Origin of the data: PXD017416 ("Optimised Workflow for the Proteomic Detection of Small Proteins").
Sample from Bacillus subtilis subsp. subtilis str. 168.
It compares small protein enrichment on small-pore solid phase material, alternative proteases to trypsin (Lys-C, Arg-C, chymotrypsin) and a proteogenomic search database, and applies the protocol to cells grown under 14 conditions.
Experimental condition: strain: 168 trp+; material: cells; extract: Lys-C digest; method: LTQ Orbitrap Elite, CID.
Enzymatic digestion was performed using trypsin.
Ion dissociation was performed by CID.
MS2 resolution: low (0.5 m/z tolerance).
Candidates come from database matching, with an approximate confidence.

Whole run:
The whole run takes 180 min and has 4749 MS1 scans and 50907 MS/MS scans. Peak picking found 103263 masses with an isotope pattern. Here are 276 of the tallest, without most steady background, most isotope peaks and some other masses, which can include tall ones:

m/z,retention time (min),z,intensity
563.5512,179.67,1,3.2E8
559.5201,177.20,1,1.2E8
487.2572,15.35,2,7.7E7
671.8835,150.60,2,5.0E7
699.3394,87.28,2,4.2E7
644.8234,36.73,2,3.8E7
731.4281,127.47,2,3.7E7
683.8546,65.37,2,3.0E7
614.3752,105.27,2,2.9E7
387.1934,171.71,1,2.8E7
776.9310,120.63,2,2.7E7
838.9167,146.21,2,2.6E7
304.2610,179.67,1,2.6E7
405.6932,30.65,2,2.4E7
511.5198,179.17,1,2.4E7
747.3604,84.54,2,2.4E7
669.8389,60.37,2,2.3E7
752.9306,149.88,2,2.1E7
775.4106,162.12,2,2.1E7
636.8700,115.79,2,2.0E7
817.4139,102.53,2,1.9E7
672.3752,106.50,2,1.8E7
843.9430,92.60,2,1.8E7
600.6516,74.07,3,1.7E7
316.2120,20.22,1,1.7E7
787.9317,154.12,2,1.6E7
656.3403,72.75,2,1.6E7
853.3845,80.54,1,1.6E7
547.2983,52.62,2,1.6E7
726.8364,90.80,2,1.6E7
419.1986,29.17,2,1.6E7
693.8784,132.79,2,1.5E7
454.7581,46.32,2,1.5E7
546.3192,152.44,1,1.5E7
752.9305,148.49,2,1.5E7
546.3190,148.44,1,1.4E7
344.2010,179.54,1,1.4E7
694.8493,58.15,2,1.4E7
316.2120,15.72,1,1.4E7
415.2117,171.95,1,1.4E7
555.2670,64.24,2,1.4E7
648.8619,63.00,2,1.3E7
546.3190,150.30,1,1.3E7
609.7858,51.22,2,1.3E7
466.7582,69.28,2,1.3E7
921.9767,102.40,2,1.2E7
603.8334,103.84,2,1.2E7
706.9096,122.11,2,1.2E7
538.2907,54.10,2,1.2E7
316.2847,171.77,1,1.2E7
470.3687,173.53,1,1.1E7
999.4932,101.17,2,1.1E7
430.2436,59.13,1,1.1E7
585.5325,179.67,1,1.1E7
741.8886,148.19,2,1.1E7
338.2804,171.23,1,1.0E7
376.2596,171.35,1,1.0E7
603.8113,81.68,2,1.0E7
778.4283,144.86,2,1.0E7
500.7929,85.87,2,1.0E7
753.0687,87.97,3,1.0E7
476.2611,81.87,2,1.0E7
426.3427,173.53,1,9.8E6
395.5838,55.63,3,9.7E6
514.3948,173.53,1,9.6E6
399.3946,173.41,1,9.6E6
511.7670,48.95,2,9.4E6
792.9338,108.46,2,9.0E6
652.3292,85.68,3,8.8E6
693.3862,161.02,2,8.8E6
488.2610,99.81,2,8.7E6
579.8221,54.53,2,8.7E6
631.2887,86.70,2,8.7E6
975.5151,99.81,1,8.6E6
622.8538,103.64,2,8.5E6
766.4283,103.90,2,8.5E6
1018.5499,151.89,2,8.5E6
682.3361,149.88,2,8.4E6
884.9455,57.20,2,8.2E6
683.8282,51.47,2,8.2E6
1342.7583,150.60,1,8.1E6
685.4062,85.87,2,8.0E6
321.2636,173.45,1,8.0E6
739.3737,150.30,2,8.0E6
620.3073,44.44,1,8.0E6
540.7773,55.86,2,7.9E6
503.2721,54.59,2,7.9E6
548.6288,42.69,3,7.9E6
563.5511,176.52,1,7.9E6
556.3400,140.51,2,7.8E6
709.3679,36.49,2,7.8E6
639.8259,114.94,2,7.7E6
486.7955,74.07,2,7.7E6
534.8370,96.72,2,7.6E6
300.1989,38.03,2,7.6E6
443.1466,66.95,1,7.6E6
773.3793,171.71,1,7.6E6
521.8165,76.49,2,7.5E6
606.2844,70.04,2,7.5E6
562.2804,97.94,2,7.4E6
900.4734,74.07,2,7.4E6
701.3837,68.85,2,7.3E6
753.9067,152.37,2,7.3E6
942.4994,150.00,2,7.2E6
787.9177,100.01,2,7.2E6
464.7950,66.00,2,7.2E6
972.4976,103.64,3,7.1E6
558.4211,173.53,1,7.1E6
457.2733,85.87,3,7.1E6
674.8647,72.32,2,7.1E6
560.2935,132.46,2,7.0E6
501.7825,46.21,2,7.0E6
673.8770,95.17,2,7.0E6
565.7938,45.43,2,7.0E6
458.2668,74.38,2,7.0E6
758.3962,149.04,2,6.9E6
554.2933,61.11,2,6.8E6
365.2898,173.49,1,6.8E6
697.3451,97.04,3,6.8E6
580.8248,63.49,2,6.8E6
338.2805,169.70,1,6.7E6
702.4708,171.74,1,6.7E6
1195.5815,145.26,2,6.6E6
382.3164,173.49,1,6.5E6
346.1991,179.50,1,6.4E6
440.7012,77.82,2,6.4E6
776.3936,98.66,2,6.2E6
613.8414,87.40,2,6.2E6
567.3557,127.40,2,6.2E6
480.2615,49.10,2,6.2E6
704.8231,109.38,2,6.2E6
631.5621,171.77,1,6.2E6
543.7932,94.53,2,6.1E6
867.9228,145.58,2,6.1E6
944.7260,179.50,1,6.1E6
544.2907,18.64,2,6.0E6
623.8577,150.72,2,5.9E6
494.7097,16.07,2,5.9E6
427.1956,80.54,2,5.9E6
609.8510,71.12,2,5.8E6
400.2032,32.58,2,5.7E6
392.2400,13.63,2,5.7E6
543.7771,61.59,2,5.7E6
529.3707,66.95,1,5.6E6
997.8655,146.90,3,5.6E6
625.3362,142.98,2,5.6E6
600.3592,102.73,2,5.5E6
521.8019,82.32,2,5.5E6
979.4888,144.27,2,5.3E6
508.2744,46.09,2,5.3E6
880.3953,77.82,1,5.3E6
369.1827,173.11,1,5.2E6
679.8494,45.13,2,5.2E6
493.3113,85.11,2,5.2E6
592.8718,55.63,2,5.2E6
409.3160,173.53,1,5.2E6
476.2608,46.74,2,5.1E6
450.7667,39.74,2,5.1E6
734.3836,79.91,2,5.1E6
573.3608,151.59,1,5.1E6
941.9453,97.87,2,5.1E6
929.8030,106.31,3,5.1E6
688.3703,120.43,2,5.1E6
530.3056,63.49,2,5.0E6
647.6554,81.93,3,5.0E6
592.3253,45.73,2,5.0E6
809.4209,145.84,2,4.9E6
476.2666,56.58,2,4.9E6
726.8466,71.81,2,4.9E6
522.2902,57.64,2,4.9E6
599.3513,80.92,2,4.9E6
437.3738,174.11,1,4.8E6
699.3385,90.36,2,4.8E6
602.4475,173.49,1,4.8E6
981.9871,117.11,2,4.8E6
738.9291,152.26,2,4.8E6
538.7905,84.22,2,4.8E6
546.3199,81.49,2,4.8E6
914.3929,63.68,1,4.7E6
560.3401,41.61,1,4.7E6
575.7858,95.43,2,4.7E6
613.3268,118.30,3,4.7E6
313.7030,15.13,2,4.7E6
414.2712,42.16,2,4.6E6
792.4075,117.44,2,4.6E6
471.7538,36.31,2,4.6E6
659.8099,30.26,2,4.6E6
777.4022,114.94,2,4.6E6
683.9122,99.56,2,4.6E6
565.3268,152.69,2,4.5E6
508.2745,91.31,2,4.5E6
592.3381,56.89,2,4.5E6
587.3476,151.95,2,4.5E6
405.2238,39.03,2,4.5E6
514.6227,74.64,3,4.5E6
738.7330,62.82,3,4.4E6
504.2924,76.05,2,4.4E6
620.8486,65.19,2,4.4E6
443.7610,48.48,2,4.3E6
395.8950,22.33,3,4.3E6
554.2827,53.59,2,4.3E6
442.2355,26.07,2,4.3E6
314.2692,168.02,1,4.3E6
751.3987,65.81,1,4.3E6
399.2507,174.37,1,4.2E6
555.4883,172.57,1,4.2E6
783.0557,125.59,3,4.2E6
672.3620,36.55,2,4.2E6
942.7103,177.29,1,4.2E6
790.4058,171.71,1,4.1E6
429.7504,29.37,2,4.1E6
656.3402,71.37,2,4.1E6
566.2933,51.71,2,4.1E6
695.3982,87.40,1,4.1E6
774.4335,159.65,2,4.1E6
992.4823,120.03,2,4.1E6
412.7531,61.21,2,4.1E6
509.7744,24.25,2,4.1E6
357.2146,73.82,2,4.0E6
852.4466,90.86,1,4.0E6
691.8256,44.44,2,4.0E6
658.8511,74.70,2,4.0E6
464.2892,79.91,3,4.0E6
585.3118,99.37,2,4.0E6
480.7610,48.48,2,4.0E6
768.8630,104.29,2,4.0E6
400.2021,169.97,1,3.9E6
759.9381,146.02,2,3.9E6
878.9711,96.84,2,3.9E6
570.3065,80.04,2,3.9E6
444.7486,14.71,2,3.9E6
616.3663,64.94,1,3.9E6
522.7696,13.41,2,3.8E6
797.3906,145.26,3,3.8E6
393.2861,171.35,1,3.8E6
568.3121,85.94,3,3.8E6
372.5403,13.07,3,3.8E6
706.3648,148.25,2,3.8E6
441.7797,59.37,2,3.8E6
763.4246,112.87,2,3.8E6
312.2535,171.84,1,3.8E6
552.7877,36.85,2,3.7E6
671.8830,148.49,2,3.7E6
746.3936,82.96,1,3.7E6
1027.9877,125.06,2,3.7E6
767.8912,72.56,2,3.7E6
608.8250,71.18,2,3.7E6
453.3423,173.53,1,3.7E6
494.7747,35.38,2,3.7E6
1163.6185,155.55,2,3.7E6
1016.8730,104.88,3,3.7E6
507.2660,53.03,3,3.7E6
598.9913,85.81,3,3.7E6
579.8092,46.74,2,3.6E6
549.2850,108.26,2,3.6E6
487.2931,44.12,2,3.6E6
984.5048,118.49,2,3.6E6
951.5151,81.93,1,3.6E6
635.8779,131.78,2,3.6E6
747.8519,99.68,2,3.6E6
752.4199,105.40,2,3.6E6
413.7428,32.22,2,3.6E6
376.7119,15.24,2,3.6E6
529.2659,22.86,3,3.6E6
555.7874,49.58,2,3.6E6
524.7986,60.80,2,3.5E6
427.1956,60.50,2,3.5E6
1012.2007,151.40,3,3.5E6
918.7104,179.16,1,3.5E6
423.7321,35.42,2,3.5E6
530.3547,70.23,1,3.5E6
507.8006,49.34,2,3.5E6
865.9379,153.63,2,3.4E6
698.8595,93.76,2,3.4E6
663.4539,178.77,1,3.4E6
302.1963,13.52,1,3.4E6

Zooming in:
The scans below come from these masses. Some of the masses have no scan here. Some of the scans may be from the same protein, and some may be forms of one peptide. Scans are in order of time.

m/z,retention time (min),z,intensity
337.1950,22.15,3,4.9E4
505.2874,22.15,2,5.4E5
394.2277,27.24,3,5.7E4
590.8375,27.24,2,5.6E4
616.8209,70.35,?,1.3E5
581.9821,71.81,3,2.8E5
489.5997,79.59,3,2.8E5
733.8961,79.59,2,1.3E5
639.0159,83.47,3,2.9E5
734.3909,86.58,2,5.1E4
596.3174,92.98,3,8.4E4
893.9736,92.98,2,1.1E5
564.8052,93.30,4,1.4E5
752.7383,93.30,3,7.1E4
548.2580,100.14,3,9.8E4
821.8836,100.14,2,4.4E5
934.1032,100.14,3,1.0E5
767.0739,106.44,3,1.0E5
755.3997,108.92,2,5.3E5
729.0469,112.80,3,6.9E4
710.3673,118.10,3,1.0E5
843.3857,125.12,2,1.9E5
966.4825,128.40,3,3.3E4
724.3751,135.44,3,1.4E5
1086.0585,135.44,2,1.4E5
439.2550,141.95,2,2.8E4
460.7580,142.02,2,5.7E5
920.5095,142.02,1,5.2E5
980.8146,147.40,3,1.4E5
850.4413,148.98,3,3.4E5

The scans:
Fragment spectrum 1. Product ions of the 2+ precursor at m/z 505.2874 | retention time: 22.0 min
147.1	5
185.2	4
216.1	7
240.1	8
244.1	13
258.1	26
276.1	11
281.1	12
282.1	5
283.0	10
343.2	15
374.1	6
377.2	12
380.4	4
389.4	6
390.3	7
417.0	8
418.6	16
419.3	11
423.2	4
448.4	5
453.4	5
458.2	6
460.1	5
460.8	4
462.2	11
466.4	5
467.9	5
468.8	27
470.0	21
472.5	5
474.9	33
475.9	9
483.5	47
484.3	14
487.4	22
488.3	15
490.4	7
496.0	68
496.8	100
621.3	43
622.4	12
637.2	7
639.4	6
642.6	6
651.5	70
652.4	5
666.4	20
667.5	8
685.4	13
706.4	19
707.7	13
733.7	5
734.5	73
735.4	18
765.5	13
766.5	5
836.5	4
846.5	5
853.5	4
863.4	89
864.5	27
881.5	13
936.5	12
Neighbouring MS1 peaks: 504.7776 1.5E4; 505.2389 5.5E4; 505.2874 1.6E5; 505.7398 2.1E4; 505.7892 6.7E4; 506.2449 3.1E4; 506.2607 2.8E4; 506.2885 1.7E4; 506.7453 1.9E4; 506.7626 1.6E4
Peptide: RTLSYIEK
Posterior probability: 99%
From: Malonate-semialdehyde dehydrogenase (iolA, P42412)
Ion assignments: {"147.1": "y1", "276.1": "y2", "389.4": "y3", "639.4": "y5", "853.5": "y7", "258.1": "b2", "458.2": "b4", "621.3": "b5", "734.5": "b6", "863.4": "b7", "836.5": "y7-NH3", "240.1": "b2-H2O", "846.5": "b7-NH3", "343.2": "a3", "706.4": "a6", "496.0": "p-H2O++", "622.4": "b5 iso1", "735.4": "b6 iso1", "864.5": "b7 iso1"}

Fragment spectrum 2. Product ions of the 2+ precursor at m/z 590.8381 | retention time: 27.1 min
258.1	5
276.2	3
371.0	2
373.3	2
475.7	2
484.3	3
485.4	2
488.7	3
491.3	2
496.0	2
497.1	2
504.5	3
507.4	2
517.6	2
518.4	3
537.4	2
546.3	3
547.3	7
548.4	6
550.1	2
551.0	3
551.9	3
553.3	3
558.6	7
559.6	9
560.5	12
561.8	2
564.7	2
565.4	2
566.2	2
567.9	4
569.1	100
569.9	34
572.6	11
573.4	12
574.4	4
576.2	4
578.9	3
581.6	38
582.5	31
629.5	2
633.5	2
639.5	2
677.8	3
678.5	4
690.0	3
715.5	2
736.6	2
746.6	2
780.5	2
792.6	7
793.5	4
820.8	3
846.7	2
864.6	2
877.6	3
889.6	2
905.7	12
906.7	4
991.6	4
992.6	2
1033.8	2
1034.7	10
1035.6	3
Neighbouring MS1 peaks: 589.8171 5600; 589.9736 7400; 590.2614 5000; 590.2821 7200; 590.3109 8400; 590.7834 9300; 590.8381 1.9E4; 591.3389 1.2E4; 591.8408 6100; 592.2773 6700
Relative to scan 1, the neutral mass is about 171.10 Da heavier. Shared peaks include scan 1's y2 and y5. Moved by the same mass: that scan's b4 to 629.5 (b5 here), b5 to 792.6 (b6 here), b6 to 905.7 (b7 here), b7 to 1034.7 (b8 here).
Peptide: K(+43.01)RTLSYIEK
Posterior probability: 85%
Also possible: anything else (confidence 15%)
From: Malonate-semialdehyde dehydrogenase (iolA, P42412)
Ion assignments: {"276.2": "y2", "639.5": "y5", "629.5": "b5", "792.6": "b6", "905.7": "b7", "1034.7": "b8", "991.6": "y8-H2O", "877.6": "a7", "581.6": "p-H2O++", "793.5": "b6 iso1", "906.7": "b7 iso1", "1035.6": "b8 iso1"}

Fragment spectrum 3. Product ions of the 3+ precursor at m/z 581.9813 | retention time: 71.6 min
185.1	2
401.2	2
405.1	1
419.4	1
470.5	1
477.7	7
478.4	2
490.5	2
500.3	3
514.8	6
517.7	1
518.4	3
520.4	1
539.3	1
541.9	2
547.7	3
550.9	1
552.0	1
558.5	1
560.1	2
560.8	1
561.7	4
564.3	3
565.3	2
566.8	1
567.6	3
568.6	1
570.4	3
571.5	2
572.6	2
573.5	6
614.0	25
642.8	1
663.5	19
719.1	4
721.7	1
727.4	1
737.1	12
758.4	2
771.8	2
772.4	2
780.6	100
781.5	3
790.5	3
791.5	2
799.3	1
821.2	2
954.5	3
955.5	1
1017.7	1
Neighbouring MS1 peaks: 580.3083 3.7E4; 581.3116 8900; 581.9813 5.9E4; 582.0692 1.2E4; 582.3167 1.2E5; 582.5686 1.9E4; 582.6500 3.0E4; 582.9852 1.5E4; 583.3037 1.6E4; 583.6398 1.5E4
Peptide: AISFVGSKPVGEYVYK
Posterior probability: 99%
From: Malonate-semialdehyde dehydrogenase (iolA, P42412)
Ion assignments: {"954.5": "y8", "477.7": "y8++", "541.9": "y9++", "614.0": "y11++", "663.5": "y12++", "737.1": "y13++", "780.6": "y14++", "518.4": "b5", "790.5": "b8", "500.3": "b5-H2O", "791.5": "b8 iso1", "955.5": "y8 iso1"}

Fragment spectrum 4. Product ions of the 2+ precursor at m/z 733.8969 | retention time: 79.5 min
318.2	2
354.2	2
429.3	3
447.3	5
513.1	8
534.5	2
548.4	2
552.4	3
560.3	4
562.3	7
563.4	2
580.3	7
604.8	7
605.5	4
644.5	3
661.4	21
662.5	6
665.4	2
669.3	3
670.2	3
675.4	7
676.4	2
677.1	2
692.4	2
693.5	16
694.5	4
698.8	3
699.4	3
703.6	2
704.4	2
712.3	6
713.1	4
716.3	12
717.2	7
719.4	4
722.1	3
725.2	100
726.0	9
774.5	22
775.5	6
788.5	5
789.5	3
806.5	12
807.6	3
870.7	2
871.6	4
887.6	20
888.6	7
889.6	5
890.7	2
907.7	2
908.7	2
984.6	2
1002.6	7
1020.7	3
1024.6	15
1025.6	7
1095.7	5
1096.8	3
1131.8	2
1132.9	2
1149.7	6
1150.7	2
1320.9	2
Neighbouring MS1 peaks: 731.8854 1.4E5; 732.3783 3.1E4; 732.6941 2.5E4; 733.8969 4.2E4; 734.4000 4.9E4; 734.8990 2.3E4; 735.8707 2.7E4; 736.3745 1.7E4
Peptide: EELAHLITIENGK
Posterior probability: 99%
From: Malonate-semialdehyde dehydrogenase (iolA, P42412)
Ion assignments: {"318.2": "y3", "447.3": "y4", "560.3": "y5", "661.4": "y6", "774.5": "y7", "887.6": "y8", "1024.6": "y9", "1095.7": "y10", "580.3": "b5", "693.5": "b6", "806.5": "b7", "1020.7": "b9", "1149.7": "b10", "429.3": "y4-H2O", "354.2": "b3-H2O", "562.3": "b5-H2O", "675.4": "b6-H2O", "788.5": "b7-H2O", "1002.6": "b9-H2O", "552.4": "a5", "725.2": "p-H2O++", "563.4": "b5-H2O iso1", "662.5": "y6 iso1", "694.5": "b6 iso1", "775.5": "y7 iso1", "789.5": "b7-H2O iso1", "807.6": "b7 iso1", "888.6": "y8 iso1", "1025.6": "y9 iso1", "1096.8": "y10 iso1", "1150.7": "b10 iso1"}

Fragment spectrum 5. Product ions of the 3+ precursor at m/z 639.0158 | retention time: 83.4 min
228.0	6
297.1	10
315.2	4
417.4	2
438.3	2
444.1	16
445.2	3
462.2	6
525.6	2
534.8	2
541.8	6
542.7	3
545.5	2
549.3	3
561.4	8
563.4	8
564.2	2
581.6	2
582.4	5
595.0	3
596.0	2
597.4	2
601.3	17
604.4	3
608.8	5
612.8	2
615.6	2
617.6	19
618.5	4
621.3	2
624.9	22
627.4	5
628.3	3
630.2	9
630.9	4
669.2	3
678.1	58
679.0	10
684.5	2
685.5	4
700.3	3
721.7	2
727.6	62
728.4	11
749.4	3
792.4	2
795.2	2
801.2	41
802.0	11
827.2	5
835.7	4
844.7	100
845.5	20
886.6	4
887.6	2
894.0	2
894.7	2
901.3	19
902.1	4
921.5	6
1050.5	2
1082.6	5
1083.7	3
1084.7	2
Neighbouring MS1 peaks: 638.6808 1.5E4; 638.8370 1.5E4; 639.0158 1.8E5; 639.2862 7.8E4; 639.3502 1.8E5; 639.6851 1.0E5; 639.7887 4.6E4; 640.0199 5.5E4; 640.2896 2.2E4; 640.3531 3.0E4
Peptide: (+43.01)-AISFVGSKPVGEYVYKK
Posterior probability: 85%
Also possible: anything else (confidence 15%)
From: Malonate-semialdehyde dehydrogenase (iolA, P42412)
Ion assignments: {"438.3": "y3", "700.3": "y5", "886.6": "y7", "1082.6": "y9", "541.8": "y9++", "678.1": "y12++", "727.6": "y13++", "801.2": "y14++", "844.7": "y15++", "901.3": "y16++", "228.0": "b2", "315.2": "b3", "462.2": "b4", "561.4": "b5", "297.1": "b3-H2O", "444.1": "b4-H2O or y7++", "601.3": "y16+++ or b6-NH3", "887.6": "y7 iso1", "1083.7": "y9 iso1"}

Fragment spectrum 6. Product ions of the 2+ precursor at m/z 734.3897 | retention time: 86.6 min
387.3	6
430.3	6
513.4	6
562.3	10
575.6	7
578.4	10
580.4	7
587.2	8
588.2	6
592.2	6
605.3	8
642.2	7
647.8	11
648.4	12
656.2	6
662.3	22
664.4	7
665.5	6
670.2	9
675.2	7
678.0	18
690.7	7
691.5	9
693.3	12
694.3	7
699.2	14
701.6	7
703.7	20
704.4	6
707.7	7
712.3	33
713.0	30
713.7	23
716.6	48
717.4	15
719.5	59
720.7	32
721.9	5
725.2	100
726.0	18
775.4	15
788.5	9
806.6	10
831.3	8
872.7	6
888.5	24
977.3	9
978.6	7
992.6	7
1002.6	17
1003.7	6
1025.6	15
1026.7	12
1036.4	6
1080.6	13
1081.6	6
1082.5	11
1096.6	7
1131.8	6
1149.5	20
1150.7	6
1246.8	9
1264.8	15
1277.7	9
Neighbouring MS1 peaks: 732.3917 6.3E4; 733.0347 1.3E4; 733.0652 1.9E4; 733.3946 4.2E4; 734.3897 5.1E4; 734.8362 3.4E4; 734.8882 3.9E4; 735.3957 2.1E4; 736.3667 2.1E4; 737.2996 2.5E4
Compared with scan 4, the neutral mass is about 0.99 Da heavier. The peaks in common include that scan's b5, b6, b7 and b10.
Peptide: EELAHLITIEN(+0.98)GK
Posterior probability: 98%
From: Malonate-semialdehyde dehydrogenase (iolA, P42412)
Ion assignments: {"662.3": "y6", "775.4": "y7", "888.5": "y8", "1025.6": "y9", "513.4": "y9++", "1096.6": "y10", "605.3": "y11++", "670.2": "y12++", "580.4": "b5", "693.3": "b6", "806.6": "b7", "1149.5": "b10", "1264.8": "b11", "430.3": "y4-H2O", "562.3": "b5-H2O", "788.5": "b7-H2O", "1002.6": "b9-H2O", "1131.8": "b10-H2O", "992.6": "a9", "725.2": "p-H2O++", "694.3": "b6 iso1", "1003.7": "b9-H2O iso1", "1026.7": "y9 iso1", "1150.7": "b10 iso1"}

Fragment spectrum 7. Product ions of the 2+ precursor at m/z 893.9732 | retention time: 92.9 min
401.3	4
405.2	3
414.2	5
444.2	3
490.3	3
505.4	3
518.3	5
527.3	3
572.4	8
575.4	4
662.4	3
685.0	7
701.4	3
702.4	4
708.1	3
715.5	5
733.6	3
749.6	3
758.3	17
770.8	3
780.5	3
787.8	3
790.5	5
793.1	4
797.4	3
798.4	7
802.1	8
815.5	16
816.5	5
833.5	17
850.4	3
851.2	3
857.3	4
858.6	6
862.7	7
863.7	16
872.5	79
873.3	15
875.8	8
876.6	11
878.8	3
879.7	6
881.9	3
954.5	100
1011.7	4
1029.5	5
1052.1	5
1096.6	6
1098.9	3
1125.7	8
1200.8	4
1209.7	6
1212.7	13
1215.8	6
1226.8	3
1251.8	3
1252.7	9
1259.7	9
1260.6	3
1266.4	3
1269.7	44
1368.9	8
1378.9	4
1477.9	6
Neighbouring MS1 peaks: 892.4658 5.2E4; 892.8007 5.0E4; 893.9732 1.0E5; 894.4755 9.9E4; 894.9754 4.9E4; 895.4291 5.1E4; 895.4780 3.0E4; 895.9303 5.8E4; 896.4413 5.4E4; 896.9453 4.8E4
Compared with scan 3, the neutral mass is about 43.01 Da heavier. The peaks in common include scan 3's b5 and y8. Shifted by that mass, divided by the ion's charge: that scan's b8 to 833.5, y12++ to 685.0, y14++ to 802.1.
Peptide: AISFVGSK(+43.01)PVGEYVYK
Posterior probability: 90%
From: Malonate-semialdehyde dehydrogenase (iolA, P42412)
Ion assignments: {"572.4": "y4", "701.4": "y5", "954.5": "y8", "1125.7": "y9", "1212.7": "y10", "1269.7": "y11", "1368.9": "y12", "685.0": "y12++", "802.1": "y14++", "858.6": "y15++", "518.3": "b5", "575.4": "b6", "662.4": "b7", "833.5": "b8", "1029.5": "b10", "1215.8": "b12", "1378.9": "b13", "1477.9": "b14", "1251.8": "y11-H2O", "1252.7": "y11-NH3", "401.3": "b4-H2O", "815.5": "b8-H2O", "1011.7": "b10-H2O", "490.3": "a5", "758.3": "y6 or y13++"}

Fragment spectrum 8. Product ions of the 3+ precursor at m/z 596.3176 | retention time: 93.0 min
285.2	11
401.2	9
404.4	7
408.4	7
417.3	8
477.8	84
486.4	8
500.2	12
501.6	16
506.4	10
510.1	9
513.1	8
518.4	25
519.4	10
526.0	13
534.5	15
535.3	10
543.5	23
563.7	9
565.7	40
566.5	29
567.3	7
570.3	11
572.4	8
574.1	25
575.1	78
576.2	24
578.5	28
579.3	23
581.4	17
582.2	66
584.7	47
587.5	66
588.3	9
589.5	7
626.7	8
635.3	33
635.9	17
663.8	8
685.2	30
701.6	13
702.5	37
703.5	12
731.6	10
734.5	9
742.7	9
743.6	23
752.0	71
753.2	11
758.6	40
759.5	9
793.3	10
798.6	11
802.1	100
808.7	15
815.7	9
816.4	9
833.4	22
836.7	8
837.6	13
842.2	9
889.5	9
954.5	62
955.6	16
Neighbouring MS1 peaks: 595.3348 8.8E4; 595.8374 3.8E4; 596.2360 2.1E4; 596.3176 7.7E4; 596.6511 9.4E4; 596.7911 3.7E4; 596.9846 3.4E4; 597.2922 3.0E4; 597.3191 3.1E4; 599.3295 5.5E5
The same neutral mass as scan 7, at another charge and at about the same time. Recurring here: that scan's b5, b8, y4, y8, y12++ and y14++.
Peptide: AISFVGSK(+43.01)PVGEYVYK
Posterior probability: 90%
From: Malonate-semialdehyde dehydrogenase (iolA, P42412)
Ion assignments: {"572.4": "y4", "954.5": "y8", "477.8": "y8++", "563.7": "y9++", "635.3": "y11++", "685.2": "y12++", "802.1": "y14++", "518.4": "b5", "833.4": "b8", "417.3": "b8++", "401.2": "b4-H2O", "408.4": "b8-H2O++", "758.6": "y13++ or y6", "519.4": "b5 iso1", "955.6": "y8 iso1"}

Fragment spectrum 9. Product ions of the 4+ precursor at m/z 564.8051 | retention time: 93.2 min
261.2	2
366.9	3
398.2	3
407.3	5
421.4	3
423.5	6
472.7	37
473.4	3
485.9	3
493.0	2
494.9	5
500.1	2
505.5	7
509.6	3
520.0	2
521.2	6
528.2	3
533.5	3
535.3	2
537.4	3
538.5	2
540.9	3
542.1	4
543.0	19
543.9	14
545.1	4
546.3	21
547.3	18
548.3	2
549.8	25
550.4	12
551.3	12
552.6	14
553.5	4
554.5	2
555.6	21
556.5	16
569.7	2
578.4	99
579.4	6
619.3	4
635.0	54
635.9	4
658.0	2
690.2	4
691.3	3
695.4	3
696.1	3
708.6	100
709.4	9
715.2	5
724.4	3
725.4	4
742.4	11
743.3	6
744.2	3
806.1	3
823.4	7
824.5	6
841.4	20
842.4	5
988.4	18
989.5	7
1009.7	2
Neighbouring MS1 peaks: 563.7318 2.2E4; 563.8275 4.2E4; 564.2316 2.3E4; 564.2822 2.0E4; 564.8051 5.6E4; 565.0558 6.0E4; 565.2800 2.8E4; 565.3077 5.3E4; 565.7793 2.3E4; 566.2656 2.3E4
Peptide: IGNGLDDGVFLGPVIREDNKK
Posterior probability: 90%
From: Malonate-semialdehyde dehydrogenase (iolA, P42412)
Ion assignments: {"549.8": "y9++", "578.4": "y10++", "635.0": "y11++", "708.6": "y12++", "472.7": "y12+++", "742.4": "b8", "841.4": "b9", "988.4": "b10", "551.3": "b11++", "823.4": "b9-H2O", "743.3": "b8 iso1", "842.4": "b9 iso1", "989.5": "b10 iso1"}

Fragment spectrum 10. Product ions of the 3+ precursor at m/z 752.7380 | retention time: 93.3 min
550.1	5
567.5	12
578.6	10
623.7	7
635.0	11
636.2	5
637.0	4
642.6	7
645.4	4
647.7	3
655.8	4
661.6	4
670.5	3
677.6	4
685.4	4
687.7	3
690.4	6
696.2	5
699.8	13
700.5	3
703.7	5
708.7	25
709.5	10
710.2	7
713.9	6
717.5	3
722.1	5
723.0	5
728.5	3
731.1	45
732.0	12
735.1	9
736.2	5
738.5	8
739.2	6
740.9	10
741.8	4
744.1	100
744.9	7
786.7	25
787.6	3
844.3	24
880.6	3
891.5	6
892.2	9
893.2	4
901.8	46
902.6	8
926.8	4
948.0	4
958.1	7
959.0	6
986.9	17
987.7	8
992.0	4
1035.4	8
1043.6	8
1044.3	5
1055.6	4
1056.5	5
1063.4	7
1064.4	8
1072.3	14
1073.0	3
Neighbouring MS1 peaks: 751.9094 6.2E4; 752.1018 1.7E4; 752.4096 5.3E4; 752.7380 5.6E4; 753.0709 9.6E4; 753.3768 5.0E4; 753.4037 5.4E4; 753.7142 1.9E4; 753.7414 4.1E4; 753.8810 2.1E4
Same neutral mass as scan 9, at another charge and at about the same time. The peaks in common include that scan's y10++, y11++ and y12++.
Peptide: IGNGLDDGVFLGPVIREDNKK
Posterior probability: 99%
From: Malonate-semialdehyde dehydrogenase (iolA, P42412)
Ion assignments: {"578.6": "y10++", "635.0": "y11++", "708.7": "y12++", "786.7": "y14++", "844.3": "y15++", "901.8": "y16++", "986.9": "y18++", "1072.3": "y20++", "685.4": "b7"}

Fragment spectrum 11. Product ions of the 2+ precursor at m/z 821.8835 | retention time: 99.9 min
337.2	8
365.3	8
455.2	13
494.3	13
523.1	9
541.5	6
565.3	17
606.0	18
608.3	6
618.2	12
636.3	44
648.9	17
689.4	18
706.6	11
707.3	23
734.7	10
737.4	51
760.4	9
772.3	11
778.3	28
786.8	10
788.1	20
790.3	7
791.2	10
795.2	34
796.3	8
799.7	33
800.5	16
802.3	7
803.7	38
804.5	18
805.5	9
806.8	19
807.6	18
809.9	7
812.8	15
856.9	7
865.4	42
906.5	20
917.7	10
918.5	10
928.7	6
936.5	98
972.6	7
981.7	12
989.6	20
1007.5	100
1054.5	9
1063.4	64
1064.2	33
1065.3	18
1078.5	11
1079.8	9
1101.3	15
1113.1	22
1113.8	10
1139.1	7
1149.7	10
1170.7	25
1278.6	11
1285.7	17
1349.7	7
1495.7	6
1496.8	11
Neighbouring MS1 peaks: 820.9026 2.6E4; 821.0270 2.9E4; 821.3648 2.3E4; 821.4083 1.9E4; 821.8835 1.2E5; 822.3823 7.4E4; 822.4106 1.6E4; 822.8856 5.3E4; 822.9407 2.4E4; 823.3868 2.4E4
Peptide: EDIDYAAQTAAEAFK
Posterior probability: 99%
From: Malonate-semialdehyde dehydrogenase (iolA, P42412)
Ion assignments: {"365.3": "y3", "494.3": "y4", "565.3": "y5", "737.4": "y7", "865.4": "y8", "936.5": "y9", "1007.5": "y10", "1170.7": "y11", "1285.7": "y12", "707.3": "b6", "778.3": "b7", "906.5": "b8", "1078.5": "b10", "1149.7": "b11", "1278.6": "b12", "1349.7": "b13", "1496.8": "b14", "918.5": "y9-H2O", "1495.7": "y14-H2O", "455.2": "b4-H2O", "618.2": "b5-H2O", "689.4": "b6-H2O", "760.4": "b7-H2O", "608.3": "a5", "636.3": "b5 or y6", "812.8": "p-H2O++"}

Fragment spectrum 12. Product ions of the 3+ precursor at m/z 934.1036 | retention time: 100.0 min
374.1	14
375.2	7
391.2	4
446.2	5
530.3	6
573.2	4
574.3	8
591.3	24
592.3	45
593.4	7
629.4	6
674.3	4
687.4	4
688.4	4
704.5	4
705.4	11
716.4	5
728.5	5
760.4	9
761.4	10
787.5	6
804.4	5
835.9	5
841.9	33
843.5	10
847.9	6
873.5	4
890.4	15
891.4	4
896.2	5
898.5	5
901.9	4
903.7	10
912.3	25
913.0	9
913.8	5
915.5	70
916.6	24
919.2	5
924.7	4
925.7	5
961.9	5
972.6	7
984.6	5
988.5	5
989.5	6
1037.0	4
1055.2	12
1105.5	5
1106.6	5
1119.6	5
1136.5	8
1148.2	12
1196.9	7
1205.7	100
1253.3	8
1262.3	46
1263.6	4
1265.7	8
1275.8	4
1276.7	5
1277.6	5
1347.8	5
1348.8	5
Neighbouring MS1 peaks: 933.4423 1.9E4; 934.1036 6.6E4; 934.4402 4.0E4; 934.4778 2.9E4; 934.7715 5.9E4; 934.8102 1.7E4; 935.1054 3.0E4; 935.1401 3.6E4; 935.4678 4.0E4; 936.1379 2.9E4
Peptide: NYIN(+0.98)GEWVESKTDQYEDVVNPATK
Posterior probability: 95%
From: Malonate-semialdehyde dehydrogenase (iolA, P42412)
Ion assignments: {"530.3": "y5", "629.4": "y6", "728.5": "y7", "843.5": "y8", "972.6": "y9", "1263.6": "y11", "847.9": "y15++", "912.3": "y16++", "961.9": "y17++", "1055.2": "y18++", "1119.6": "y19++", "1148.2": "y20++", "1205.7": "y21++", "1262.3": "y22++", "841.9": "y22+++", "391.2": "b3", "1106.6": "b9", "1037.0": "b17++", "1136.5": "b19++", "903.7": "y16-H2O++", "374.1": "b3-NH3", "674.3": "b6-H2O", "760.4": "b13-H2O++", "890.4": "y23-H2O+++ or y23-NH3+++"}

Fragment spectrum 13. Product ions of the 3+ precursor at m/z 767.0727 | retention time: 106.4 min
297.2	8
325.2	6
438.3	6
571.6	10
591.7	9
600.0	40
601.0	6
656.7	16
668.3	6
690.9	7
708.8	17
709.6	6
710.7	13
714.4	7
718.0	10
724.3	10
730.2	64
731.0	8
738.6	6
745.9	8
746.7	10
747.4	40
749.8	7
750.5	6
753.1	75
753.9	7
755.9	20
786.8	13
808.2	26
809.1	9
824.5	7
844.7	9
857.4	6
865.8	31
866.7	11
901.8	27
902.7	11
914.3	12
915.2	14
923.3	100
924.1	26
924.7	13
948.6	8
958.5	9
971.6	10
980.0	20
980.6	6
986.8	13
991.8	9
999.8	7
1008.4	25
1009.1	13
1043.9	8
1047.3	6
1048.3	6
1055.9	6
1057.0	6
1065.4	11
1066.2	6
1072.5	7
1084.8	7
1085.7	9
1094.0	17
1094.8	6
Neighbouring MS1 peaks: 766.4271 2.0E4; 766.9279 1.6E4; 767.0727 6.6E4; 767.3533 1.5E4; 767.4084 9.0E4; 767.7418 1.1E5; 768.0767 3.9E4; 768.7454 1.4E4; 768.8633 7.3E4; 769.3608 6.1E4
Peptide: IGNGLDDGVFLGPVIREDNKK(+43.01)
Posterior probability: 40%
Also possible: IGNGLDDGVFLGPVIREDNK(+43.01)K (confidence 25%); anything else (confidence 35%)
From: Malonate-semialdehyde dehydrogenase (iolA, P42412), if the peptide is right
Ion assignments for the leading candidate: {"600.0": "y10++", "656.7": "y11++", "730.2": "y12++", "808.2": "y14++", "865.8": "y15++", "923.3": "y16++", "980.0": "y17++", "1008.4": "y18++", "1065.4": "y19++", "710.7": "y19+++", "1094.0": "y20++", "991.8": "b19++", "325.2": "b4-NH3", "668.3": "b7-NH3", "724.3": "b8-H2O", "824.5": "b9-NH3"}

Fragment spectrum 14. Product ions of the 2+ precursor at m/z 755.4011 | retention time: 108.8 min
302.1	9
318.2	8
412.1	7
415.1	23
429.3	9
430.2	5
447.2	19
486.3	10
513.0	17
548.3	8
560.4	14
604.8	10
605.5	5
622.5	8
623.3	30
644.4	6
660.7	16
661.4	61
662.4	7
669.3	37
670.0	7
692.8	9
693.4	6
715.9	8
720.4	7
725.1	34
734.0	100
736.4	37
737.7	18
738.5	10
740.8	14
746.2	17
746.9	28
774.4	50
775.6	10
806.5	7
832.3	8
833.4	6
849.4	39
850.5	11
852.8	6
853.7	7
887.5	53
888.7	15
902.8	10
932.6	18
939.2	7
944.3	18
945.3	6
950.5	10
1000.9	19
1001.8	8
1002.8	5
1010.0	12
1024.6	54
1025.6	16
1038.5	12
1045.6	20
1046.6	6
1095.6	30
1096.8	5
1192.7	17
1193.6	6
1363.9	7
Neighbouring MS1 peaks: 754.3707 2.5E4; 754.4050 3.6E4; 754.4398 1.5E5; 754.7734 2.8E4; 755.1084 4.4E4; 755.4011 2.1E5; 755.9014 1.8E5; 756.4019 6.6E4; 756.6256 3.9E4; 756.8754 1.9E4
Against scan 4, the neutral mass is about 43.01 Da heavier. The peaks in common include scan 4's y3, y4, y5, y6, y7, y8, y9 and y10. Shifted by that mass: that scan's b5 to 623.3, b6 to 736.4, b7 to 849.4, b10 to 1192.7.
Peptide: (+43.01)-EELAHLITIENGK
Posterior probability: 85%
Also possible: anything else (confidence 15%)
From: Malonate-semialdehyde dehydrogenase (iolA, P42412)
Ion assignments: {"318.2": "y3", "447.2": "y4", "560.4": "y5", "661.4": "y6", "774.4": "y7", "887.5": "y8", "1024.6": "y9", "513.0": "y9++", "1095.6": "y10", "548.3": "y10++", "604.8": "y11++", "669.3": "y12++", "302.1": "b2", "415.1": "b3", "486.3": "b4", "623.3": "b5", "736.4": "b6", "849.4": "b7", "950.5": "b8", "1192.7": "b10", "1363.9": "b12", "429.3": "y4-H2O", "644.4": "y6-NH3", "932.6": "b8-H2O", "1045.6": "b9-H2O", "746.2": "p-H2O++", "662.4": "y6 iso1", "775.6": "y7 iso1", "850.5": "b7 iso1", "888.7": "y8 iso1", "1025.6": "y9 iso1", "1046.6": "b9-H2O iso1", "1096.8": "y10 iso1", "1193.6": "b10 iso1"}

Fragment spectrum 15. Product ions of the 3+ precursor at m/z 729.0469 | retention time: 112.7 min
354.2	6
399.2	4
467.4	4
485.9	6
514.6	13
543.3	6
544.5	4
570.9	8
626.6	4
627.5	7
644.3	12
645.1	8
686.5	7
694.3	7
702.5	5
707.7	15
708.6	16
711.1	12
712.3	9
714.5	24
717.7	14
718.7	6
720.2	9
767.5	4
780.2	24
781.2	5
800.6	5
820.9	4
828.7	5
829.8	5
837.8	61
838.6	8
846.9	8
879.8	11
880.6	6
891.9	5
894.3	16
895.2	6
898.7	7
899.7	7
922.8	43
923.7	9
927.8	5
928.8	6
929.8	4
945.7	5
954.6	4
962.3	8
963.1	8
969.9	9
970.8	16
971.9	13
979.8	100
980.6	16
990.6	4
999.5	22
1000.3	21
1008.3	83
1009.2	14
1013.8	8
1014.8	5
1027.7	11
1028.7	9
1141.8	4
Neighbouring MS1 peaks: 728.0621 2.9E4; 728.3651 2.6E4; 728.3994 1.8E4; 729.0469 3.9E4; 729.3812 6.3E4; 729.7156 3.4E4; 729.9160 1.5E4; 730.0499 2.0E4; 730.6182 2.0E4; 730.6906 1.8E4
Peptide: (+57.02)-IGNGLDDGVFLGPVIREDNK
Posterior probability: 75%
Also possible: anything else (confidence 25%)
From: Malonate-semialdehyde dehydrogenase (iolA, P42412), if the peptide is right
Ion assignments: {"1027.7": "y9", "780.2": "y14++", "837.8": "y15++", "894.3": "y16++", "922.8": "y17++", "979.8": "y18++", "1008.3": "y19++", "399.2": "b4", "963.1": "b18++", "570.9": "y10++ or b11-H2O++", "644.3": "y11++ or y5-NH3", "1028.7": "y9 iso1"}

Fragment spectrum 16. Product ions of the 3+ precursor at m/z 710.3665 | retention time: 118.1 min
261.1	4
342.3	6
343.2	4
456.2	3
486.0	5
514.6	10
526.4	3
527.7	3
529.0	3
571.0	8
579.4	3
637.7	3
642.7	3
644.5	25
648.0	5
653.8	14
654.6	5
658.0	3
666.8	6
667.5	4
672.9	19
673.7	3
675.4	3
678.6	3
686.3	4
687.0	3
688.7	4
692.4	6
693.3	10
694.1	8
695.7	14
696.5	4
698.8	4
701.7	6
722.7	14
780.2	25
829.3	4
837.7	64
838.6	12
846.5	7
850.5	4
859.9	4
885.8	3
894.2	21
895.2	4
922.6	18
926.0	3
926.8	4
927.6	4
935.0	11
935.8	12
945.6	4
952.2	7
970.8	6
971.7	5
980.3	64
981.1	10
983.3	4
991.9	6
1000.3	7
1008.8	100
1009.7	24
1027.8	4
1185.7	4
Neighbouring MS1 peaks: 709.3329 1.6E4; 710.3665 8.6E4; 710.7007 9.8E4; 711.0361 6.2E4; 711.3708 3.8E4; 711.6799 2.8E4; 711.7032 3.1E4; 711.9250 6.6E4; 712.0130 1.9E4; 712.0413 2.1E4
Compared with scan 10, the neutral mass is about 127.11 Da lighter. Shifted by that mass, divided by the ion's charge: scan 10's y11++ to 571.0 (y10++ here), y14++ to 722.7 (y13++ here), y20++ to 1008.8 (y19++ here).
Peptide: IGN(+0.98)GLDDGVFLGPVIREDNK
Posterior probability: 98%
From: Malonate-semialdehyde dehydrogenase (iolA, P42412)
Ion assignments: {"261.1": "y2", "571.0": "y10++", "644.5": "y11++", "722.7": "y13++", "780.2": "y14++", "837.7": "y15++", "894.2": "y16++", "922.6": "y17++", "980.3": "y18++", "653.8": "y18+++", "1008.8": "y19++", "672.9": "y19+++", "456.2": "b5", "686.3": "b7", "935.0": "b18++", "514.6": "y9++ or y14-H2O+++"}

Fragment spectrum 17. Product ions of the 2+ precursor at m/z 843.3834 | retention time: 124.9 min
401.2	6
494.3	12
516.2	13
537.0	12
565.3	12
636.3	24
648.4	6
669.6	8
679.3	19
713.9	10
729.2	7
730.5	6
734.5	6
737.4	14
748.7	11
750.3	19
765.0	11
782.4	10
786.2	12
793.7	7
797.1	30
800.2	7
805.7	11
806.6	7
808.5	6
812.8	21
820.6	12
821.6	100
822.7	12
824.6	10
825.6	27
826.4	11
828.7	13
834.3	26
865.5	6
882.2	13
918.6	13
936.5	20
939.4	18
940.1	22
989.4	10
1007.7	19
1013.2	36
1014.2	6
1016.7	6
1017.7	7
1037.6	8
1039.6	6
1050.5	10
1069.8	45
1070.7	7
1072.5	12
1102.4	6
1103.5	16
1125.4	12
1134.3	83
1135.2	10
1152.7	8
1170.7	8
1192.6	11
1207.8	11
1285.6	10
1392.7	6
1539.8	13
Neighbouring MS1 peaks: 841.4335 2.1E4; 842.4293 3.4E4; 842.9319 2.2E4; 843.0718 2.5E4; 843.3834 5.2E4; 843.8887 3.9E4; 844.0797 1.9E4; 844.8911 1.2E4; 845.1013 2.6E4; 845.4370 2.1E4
Relative to scan 11, this peptide measures about 43.00 Da heavier. Shared peaks include that scan's y4, y5, y7, y8, y9, y10, y11 and y12. Shifted by that mass: that scan's b6 to 750.3, b7 to 821.6, b11 to 1192.6, b13 to 1392.7, b14 to 1539.8.
Peptide: (+43.01)-EDIDYAAQTAAEAFK
Posterior probability: 90%
From: Malonate-semialdehyde dehydrogenase (iolA, P42412)
Ion assignments: {"494.3": "y4", "565.3": "y5", "636.3": "y6", "737.4": "y7", "865.5": "y8", "936.5": "y9", "1007.7": "y10", "1170.7": "y11", "1285.6": "y12", "401.2": "b3", "516.2": "b4", "679.3": "b5", "750.3": "b6", "821.6": "b7", "1050.5": "b9", "1192.6": "b11", "1392.7": "b13", "1539.8": "b14", "1152.7": "y11-H2O", "1103.5": "b10-H2O", "834.3": "p-H2O++", "822.7": "b7 iso1"}

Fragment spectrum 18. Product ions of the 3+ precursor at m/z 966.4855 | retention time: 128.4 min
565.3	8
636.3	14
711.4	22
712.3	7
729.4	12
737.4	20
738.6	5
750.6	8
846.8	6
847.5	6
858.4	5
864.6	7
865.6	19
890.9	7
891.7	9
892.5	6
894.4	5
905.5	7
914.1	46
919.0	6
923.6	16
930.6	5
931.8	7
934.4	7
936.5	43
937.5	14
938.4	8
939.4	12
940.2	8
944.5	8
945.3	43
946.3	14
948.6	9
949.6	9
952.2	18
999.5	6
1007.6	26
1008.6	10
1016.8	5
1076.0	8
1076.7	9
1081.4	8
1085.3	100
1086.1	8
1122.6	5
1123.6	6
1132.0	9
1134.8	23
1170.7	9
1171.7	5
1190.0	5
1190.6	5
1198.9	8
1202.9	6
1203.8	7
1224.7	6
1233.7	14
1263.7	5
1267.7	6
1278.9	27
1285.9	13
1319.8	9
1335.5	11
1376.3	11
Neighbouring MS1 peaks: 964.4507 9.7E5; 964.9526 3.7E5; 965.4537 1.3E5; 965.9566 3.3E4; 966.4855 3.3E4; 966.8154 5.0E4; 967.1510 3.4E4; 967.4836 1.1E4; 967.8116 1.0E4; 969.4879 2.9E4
Relative to scan 11, the neutral mass is about 1254.68 Da heavier. Shared peaks include that scan's y5, y7, y8, y9, y10, y11 and y12.
Peptide: EVLC(+57.02)QVPISTKEDIDYAAQTAAEAFK
Posterior probability: 90%
From: Malonate-semialdehyde dehydrogenase (iolA, P42412)
Ion assignments: {"565.3": "y5", "636.3": "y6", "737.4": "y7", "865.6": "y8", "936.5": "y9", "1007.6": "y10", "1170.7": "y11", "1285.9": "y12", "1085.3": "y20++", "1134.8": "y21++", "1198.9": "y22++", "1278.9": "y23++", "1335.5": "y24++", "923.6": "y25+++", "729.4": "b6", "939.4": "b8", "750.6": "b13++", "864.6": "b15++", "1081.4": "b19++", "1132.0": "b20++", "1202.9": "b22++", "711.4": "b6-H2O", "738.6": "y7 iso1", "937.5": "y9 iso1", "1008.6": "y10 iso1", "1171.7": "y11 iso1"}

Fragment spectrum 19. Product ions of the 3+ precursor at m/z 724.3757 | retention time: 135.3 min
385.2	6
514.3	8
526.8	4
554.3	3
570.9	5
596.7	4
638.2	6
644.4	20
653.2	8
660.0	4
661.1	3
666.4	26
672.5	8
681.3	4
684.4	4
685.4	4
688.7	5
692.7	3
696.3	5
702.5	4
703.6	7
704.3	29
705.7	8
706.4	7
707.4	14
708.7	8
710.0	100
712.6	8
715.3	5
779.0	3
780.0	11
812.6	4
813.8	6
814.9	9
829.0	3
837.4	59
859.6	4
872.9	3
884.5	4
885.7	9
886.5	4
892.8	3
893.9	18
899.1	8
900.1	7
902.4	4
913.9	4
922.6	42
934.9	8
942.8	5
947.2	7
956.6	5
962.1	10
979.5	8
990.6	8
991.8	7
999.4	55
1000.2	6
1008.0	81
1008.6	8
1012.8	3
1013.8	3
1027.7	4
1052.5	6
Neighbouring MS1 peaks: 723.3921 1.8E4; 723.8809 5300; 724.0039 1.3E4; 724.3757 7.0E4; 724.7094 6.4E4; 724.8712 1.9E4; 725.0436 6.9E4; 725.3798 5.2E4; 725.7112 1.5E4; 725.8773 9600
Compared with scan 16, the neutral mass is about 42.03 Da heavier. The peaks in common include scan 16's y10++, y11++, y14++, y15++, y16++, y17++ and y19+++.
Peptide: (+43.01)-IGNGLDDGVFLGPVIREDNK
Posterior probability: 85%
Also possible: anything else (confidence 15%)
From: Malonate-semialdehyde dehydrogenase (iolA, P42412)
Ion assignments: {"1027.7": "y9", "570.9": "y10++", "644.4": "y11++", "780.0": "y14++", "837.4": "y15++", "893.9": "y16++", "922.6": "y17++", "979.5": "y18++", "1008.0": "y19++", "672.5": "y19+++", "385.2": "b4", "884.5": "b9"}

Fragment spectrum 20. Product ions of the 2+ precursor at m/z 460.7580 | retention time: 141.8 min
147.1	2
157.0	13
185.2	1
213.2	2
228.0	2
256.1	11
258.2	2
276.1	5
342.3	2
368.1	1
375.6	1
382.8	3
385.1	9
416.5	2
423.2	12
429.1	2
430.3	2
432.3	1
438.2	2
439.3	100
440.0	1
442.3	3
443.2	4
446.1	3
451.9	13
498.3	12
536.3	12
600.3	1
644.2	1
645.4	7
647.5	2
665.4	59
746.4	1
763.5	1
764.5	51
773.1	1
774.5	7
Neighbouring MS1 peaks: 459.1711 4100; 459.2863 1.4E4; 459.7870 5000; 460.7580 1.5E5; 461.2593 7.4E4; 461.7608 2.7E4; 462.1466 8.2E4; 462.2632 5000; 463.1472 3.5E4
Peptide: (+43.01)-LVELFEK
Posterior probability: 85%
Also possible: anything else (confidence 15%)
From: Malonate-semialdehyde dehydrogenase (iolA, P42412)
Ion assignments: {"147.1": "y1", "276.1": "y2", "423.2": "y3", "536.3": "y4", "665.4": "y5", "764.5": "y6", "382.8": "y6++", "157.0": "b1", "256.1": "b2", "385.1": "b3", "498.3": "b4", "645.4": "b5", "774.5": "b6", "451.9": "p-H2O++"}

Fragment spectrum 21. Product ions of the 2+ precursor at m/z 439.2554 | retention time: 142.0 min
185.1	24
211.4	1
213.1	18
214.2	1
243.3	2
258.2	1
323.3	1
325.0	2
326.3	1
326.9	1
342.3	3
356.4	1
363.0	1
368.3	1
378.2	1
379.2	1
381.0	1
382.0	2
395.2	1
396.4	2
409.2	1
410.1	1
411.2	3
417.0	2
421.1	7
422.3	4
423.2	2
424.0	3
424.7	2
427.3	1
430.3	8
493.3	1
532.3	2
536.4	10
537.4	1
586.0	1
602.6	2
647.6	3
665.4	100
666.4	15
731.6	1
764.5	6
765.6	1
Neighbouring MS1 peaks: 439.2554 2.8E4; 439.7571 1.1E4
Against scan 20, this peptide measures about 43.01 Da lighter. Shared peaks include that scan's y4, y5 and y6. Moved by the same mass: scan 20's b2 to 213.1, b3 to 342.3.
Peptide: LVELFEK
Posterior probability: 99%
From: Malonate-semialdehyde dehydrogenase (iolA, P42412)
Ion assignments: {"536.4": "y4", "665.4": "y5", "764.5": "y6", "213.1": "b2", "342.3": "b3", "647.6": "y5-H2O", "185.1": "a2", "430.3": "p-H2O++", "537.4": "y4 iso1", "666.4": "y5 iso1", "765.6": "y6 iso1"}

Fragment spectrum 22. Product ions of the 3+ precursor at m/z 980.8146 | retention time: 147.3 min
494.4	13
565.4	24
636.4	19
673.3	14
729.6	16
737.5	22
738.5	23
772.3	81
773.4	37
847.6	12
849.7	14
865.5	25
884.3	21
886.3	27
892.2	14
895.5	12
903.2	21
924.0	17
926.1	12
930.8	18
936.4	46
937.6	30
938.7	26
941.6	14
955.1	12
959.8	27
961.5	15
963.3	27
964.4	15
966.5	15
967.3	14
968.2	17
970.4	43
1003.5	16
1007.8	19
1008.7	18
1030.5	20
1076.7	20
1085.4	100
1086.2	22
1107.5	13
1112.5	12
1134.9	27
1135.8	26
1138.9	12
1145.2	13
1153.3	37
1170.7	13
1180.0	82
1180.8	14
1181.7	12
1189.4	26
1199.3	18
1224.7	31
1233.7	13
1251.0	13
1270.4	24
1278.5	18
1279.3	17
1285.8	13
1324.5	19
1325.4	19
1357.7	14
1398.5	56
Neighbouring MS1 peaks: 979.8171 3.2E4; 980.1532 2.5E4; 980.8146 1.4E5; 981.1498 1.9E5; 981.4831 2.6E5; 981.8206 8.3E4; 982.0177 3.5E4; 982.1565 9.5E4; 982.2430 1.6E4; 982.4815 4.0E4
Compared with scan 18, this peptide measures about 42.99 Da heavier. Shared peaks include that scan's y6, y7, y8, y9, y12, y20++, y21++ and y23++. Moved by the same mass, divided by the ion's charge: that scan's b20++ to 1153.3.
Peptide: (+43.01)-EVLC(+57.02)QVPISTKEDIDYAAQTAAEAFK
Posterior probability: 75%
Also possible: anything else (confidence 25%)
From: Malonate-semialdehyde dehydrogenase (iolA, P42412), if the peptide is right
Ion assignments: {"494.4": "y4", "565.4": "y5", "636.4": "y6", "737.5": "y7", "865.5": "y8", "936.4": "y9", "1285.8": "y12", "1398.5": "y13", "1085.4": "y20++", "1134.9": "y21++", "1278.5": "y23++", "673.3": "b5", "1003.5": "b17++", "1153.3": "b20++", "1324.5": "b24++", "772.3": "b6 or b13++", "886.3": "y16++ or b15++", "1170.7": "y11 or b10", "937.6": "y9 iso1"}

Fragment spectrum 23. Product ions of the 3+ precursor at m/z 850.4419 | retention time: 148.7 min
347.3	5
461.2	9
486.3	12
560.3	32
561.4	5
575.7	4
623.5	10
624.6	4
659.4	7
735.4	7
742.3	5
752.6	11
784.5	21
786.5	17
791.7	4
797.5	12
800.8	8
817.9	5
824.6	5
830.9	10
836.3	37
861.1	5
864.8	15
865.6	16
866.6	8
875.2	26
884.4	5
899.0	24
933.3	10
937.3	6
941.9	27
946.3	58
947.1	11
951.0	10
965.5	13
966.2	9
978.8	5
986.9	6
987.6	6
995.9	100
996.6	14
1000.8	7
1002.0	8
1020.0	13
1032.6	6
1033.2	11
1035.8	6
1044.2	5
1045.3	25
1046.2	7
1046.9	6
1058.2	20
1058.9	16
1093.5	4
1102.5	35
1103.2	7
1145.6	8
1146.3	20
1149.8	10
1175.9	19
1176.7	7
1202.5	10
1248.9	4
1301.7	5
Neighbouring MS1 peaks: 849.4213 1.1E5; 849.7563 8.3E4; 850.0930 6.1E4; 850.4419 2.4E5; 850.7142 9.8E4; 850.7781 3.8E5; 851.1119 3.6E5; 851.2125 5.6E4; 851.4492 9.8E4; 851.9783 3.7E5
Peptide: (+43.01)-GVFNVVYGAHDVVNGILEHPEIK
Posterior probability: 85%
Also possible: anything else (confidence 15%)
From: Malonate-semialdehyde dehydrogenase (iolA, P42412)
Ion assignments: {"486.3": "y4", "623.5": "y5", "752.6": "y6", "865.6": "y7", "978.8": "y8", "1035.8": "y9", "1149.8": "y10", "1248.9": "y11", "800.8": "y14++", "836.3": "y15++", "864.8": "y16++", "946.3": "y17++", "995.9": "y18++", "1045.3": "y19++", "1102.5": "y20++", "1175.9": "y21++", "784.5": "y21+++", "347.3": "b3", "461.2": "b4", "560.3": "b5", "659.4": "b6", "1301.7": "b12", "786.5": "b15++", "1032.6": "b19++", "1145.6": "b21++", "1202.5": "b11 or b22++", "561.4": "b5 iso1", "624.6": "y5 iso1", "866.6": "y7 iso1"}

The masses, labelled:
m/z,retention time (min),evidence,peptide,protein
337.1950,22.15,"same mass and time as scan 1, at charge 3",RTLSYIEK,iolA
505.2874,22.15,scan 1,RTLSYIEK,iolA
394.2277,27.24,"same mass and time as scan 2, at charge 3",K(+43.01)RTLSYIEK,iolA
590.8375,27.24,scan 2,K(+43.01)RTLSYIEK,iolA
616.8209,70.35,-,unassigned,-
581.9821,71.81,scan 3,AISFVGSKPVGEYVYK,iolA
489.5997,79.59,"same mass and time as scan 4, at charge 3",EELAHLITIENGK,iolA
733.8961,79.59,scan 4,EELAHLITIENGK,iolA
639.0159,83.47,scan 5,(+43.01)-AISFVGSKPVGEYVYKK,iolA
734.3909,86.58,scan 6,EELAHLITIEN(+0.98)GK,iolA
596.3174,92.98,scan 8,AISFVGSK(+43.01)PVGEYVYK,iolA
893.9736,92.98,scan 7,AISFVGSK(+43.01)PVGEYVYK,iolA
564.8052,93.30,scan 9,IGNGLDDGVFLGPVIREDNKK,iolA
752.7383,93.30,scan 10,IGNGLDDGVFLGPVIREDNKK,iolA
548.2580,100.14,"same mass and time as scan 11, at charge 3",EDIDYAAQTAAEAFK,iolA
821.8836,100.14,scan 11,EDIDYAAQTAAEAFK,iolA
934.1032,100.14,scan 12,NYIN(+0.98)GEWVESKTDQYEDVVNPATK,iolA
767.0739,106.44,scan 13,IGNGLDDGVFLGPVIREDNKK(+43.01) (only a guess),"iolA, if the peptide is right"
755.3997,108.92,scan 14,(+43.01)-EELAHLITIENGK,iolA
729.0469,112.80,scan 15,(+57.02)-IGNGLDDGVFLGPVIREDNK (uncertain),"iolA, if the peptide is right"
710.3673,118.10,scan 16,IGN(+0.98)GLDDGVFLGPVIREDNK,iolA
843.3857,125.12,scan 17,(+43.01)-EDIDYAAQTAAEAFK,iolA
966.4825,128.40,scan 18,EVLC(+57.02)QVPISTKEDIDYAAQTAAEAFK,iolA
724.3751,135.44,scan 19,(+43.01)-IGNGLDDGVFLGPVIREDNK,iolA
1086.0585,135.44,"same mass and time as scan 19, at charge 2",(+43.01)-IGNGLDDGVFLGPVIREDNK,iolA
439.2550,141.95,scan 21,LVELFEK,iolA
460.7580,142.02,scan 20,(+43.01)-LVELFEK,iolA
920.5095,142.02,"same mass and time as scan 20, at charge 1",(+43.01)-LVELFEK,iolA
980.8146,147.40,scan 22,(+43.01)-EVLC(+57.02)QVPISTKEDIDYAAQTAAEAFK (uncertain),"iolA, if the peptide is right"
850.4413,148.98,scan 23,(+43.01)-GVFNVVYGAHDVVNGILEHPEIK,iolA

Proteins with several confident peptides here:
- Scans 1, 2, 3, 4, 5, 6, 7, 8, 9, 10, 11, 12, 14, 16, 17, 18, 19, 20, 21 and 23: 12 peptides of Malonate-semialdehyde dehydrogenase (iolA, P42412). These scans cover residues 9-58, 84-96, 188-194, 200-239 and 313-341 of its 487 residues. Scans 13, 15 and 22 may belong here too.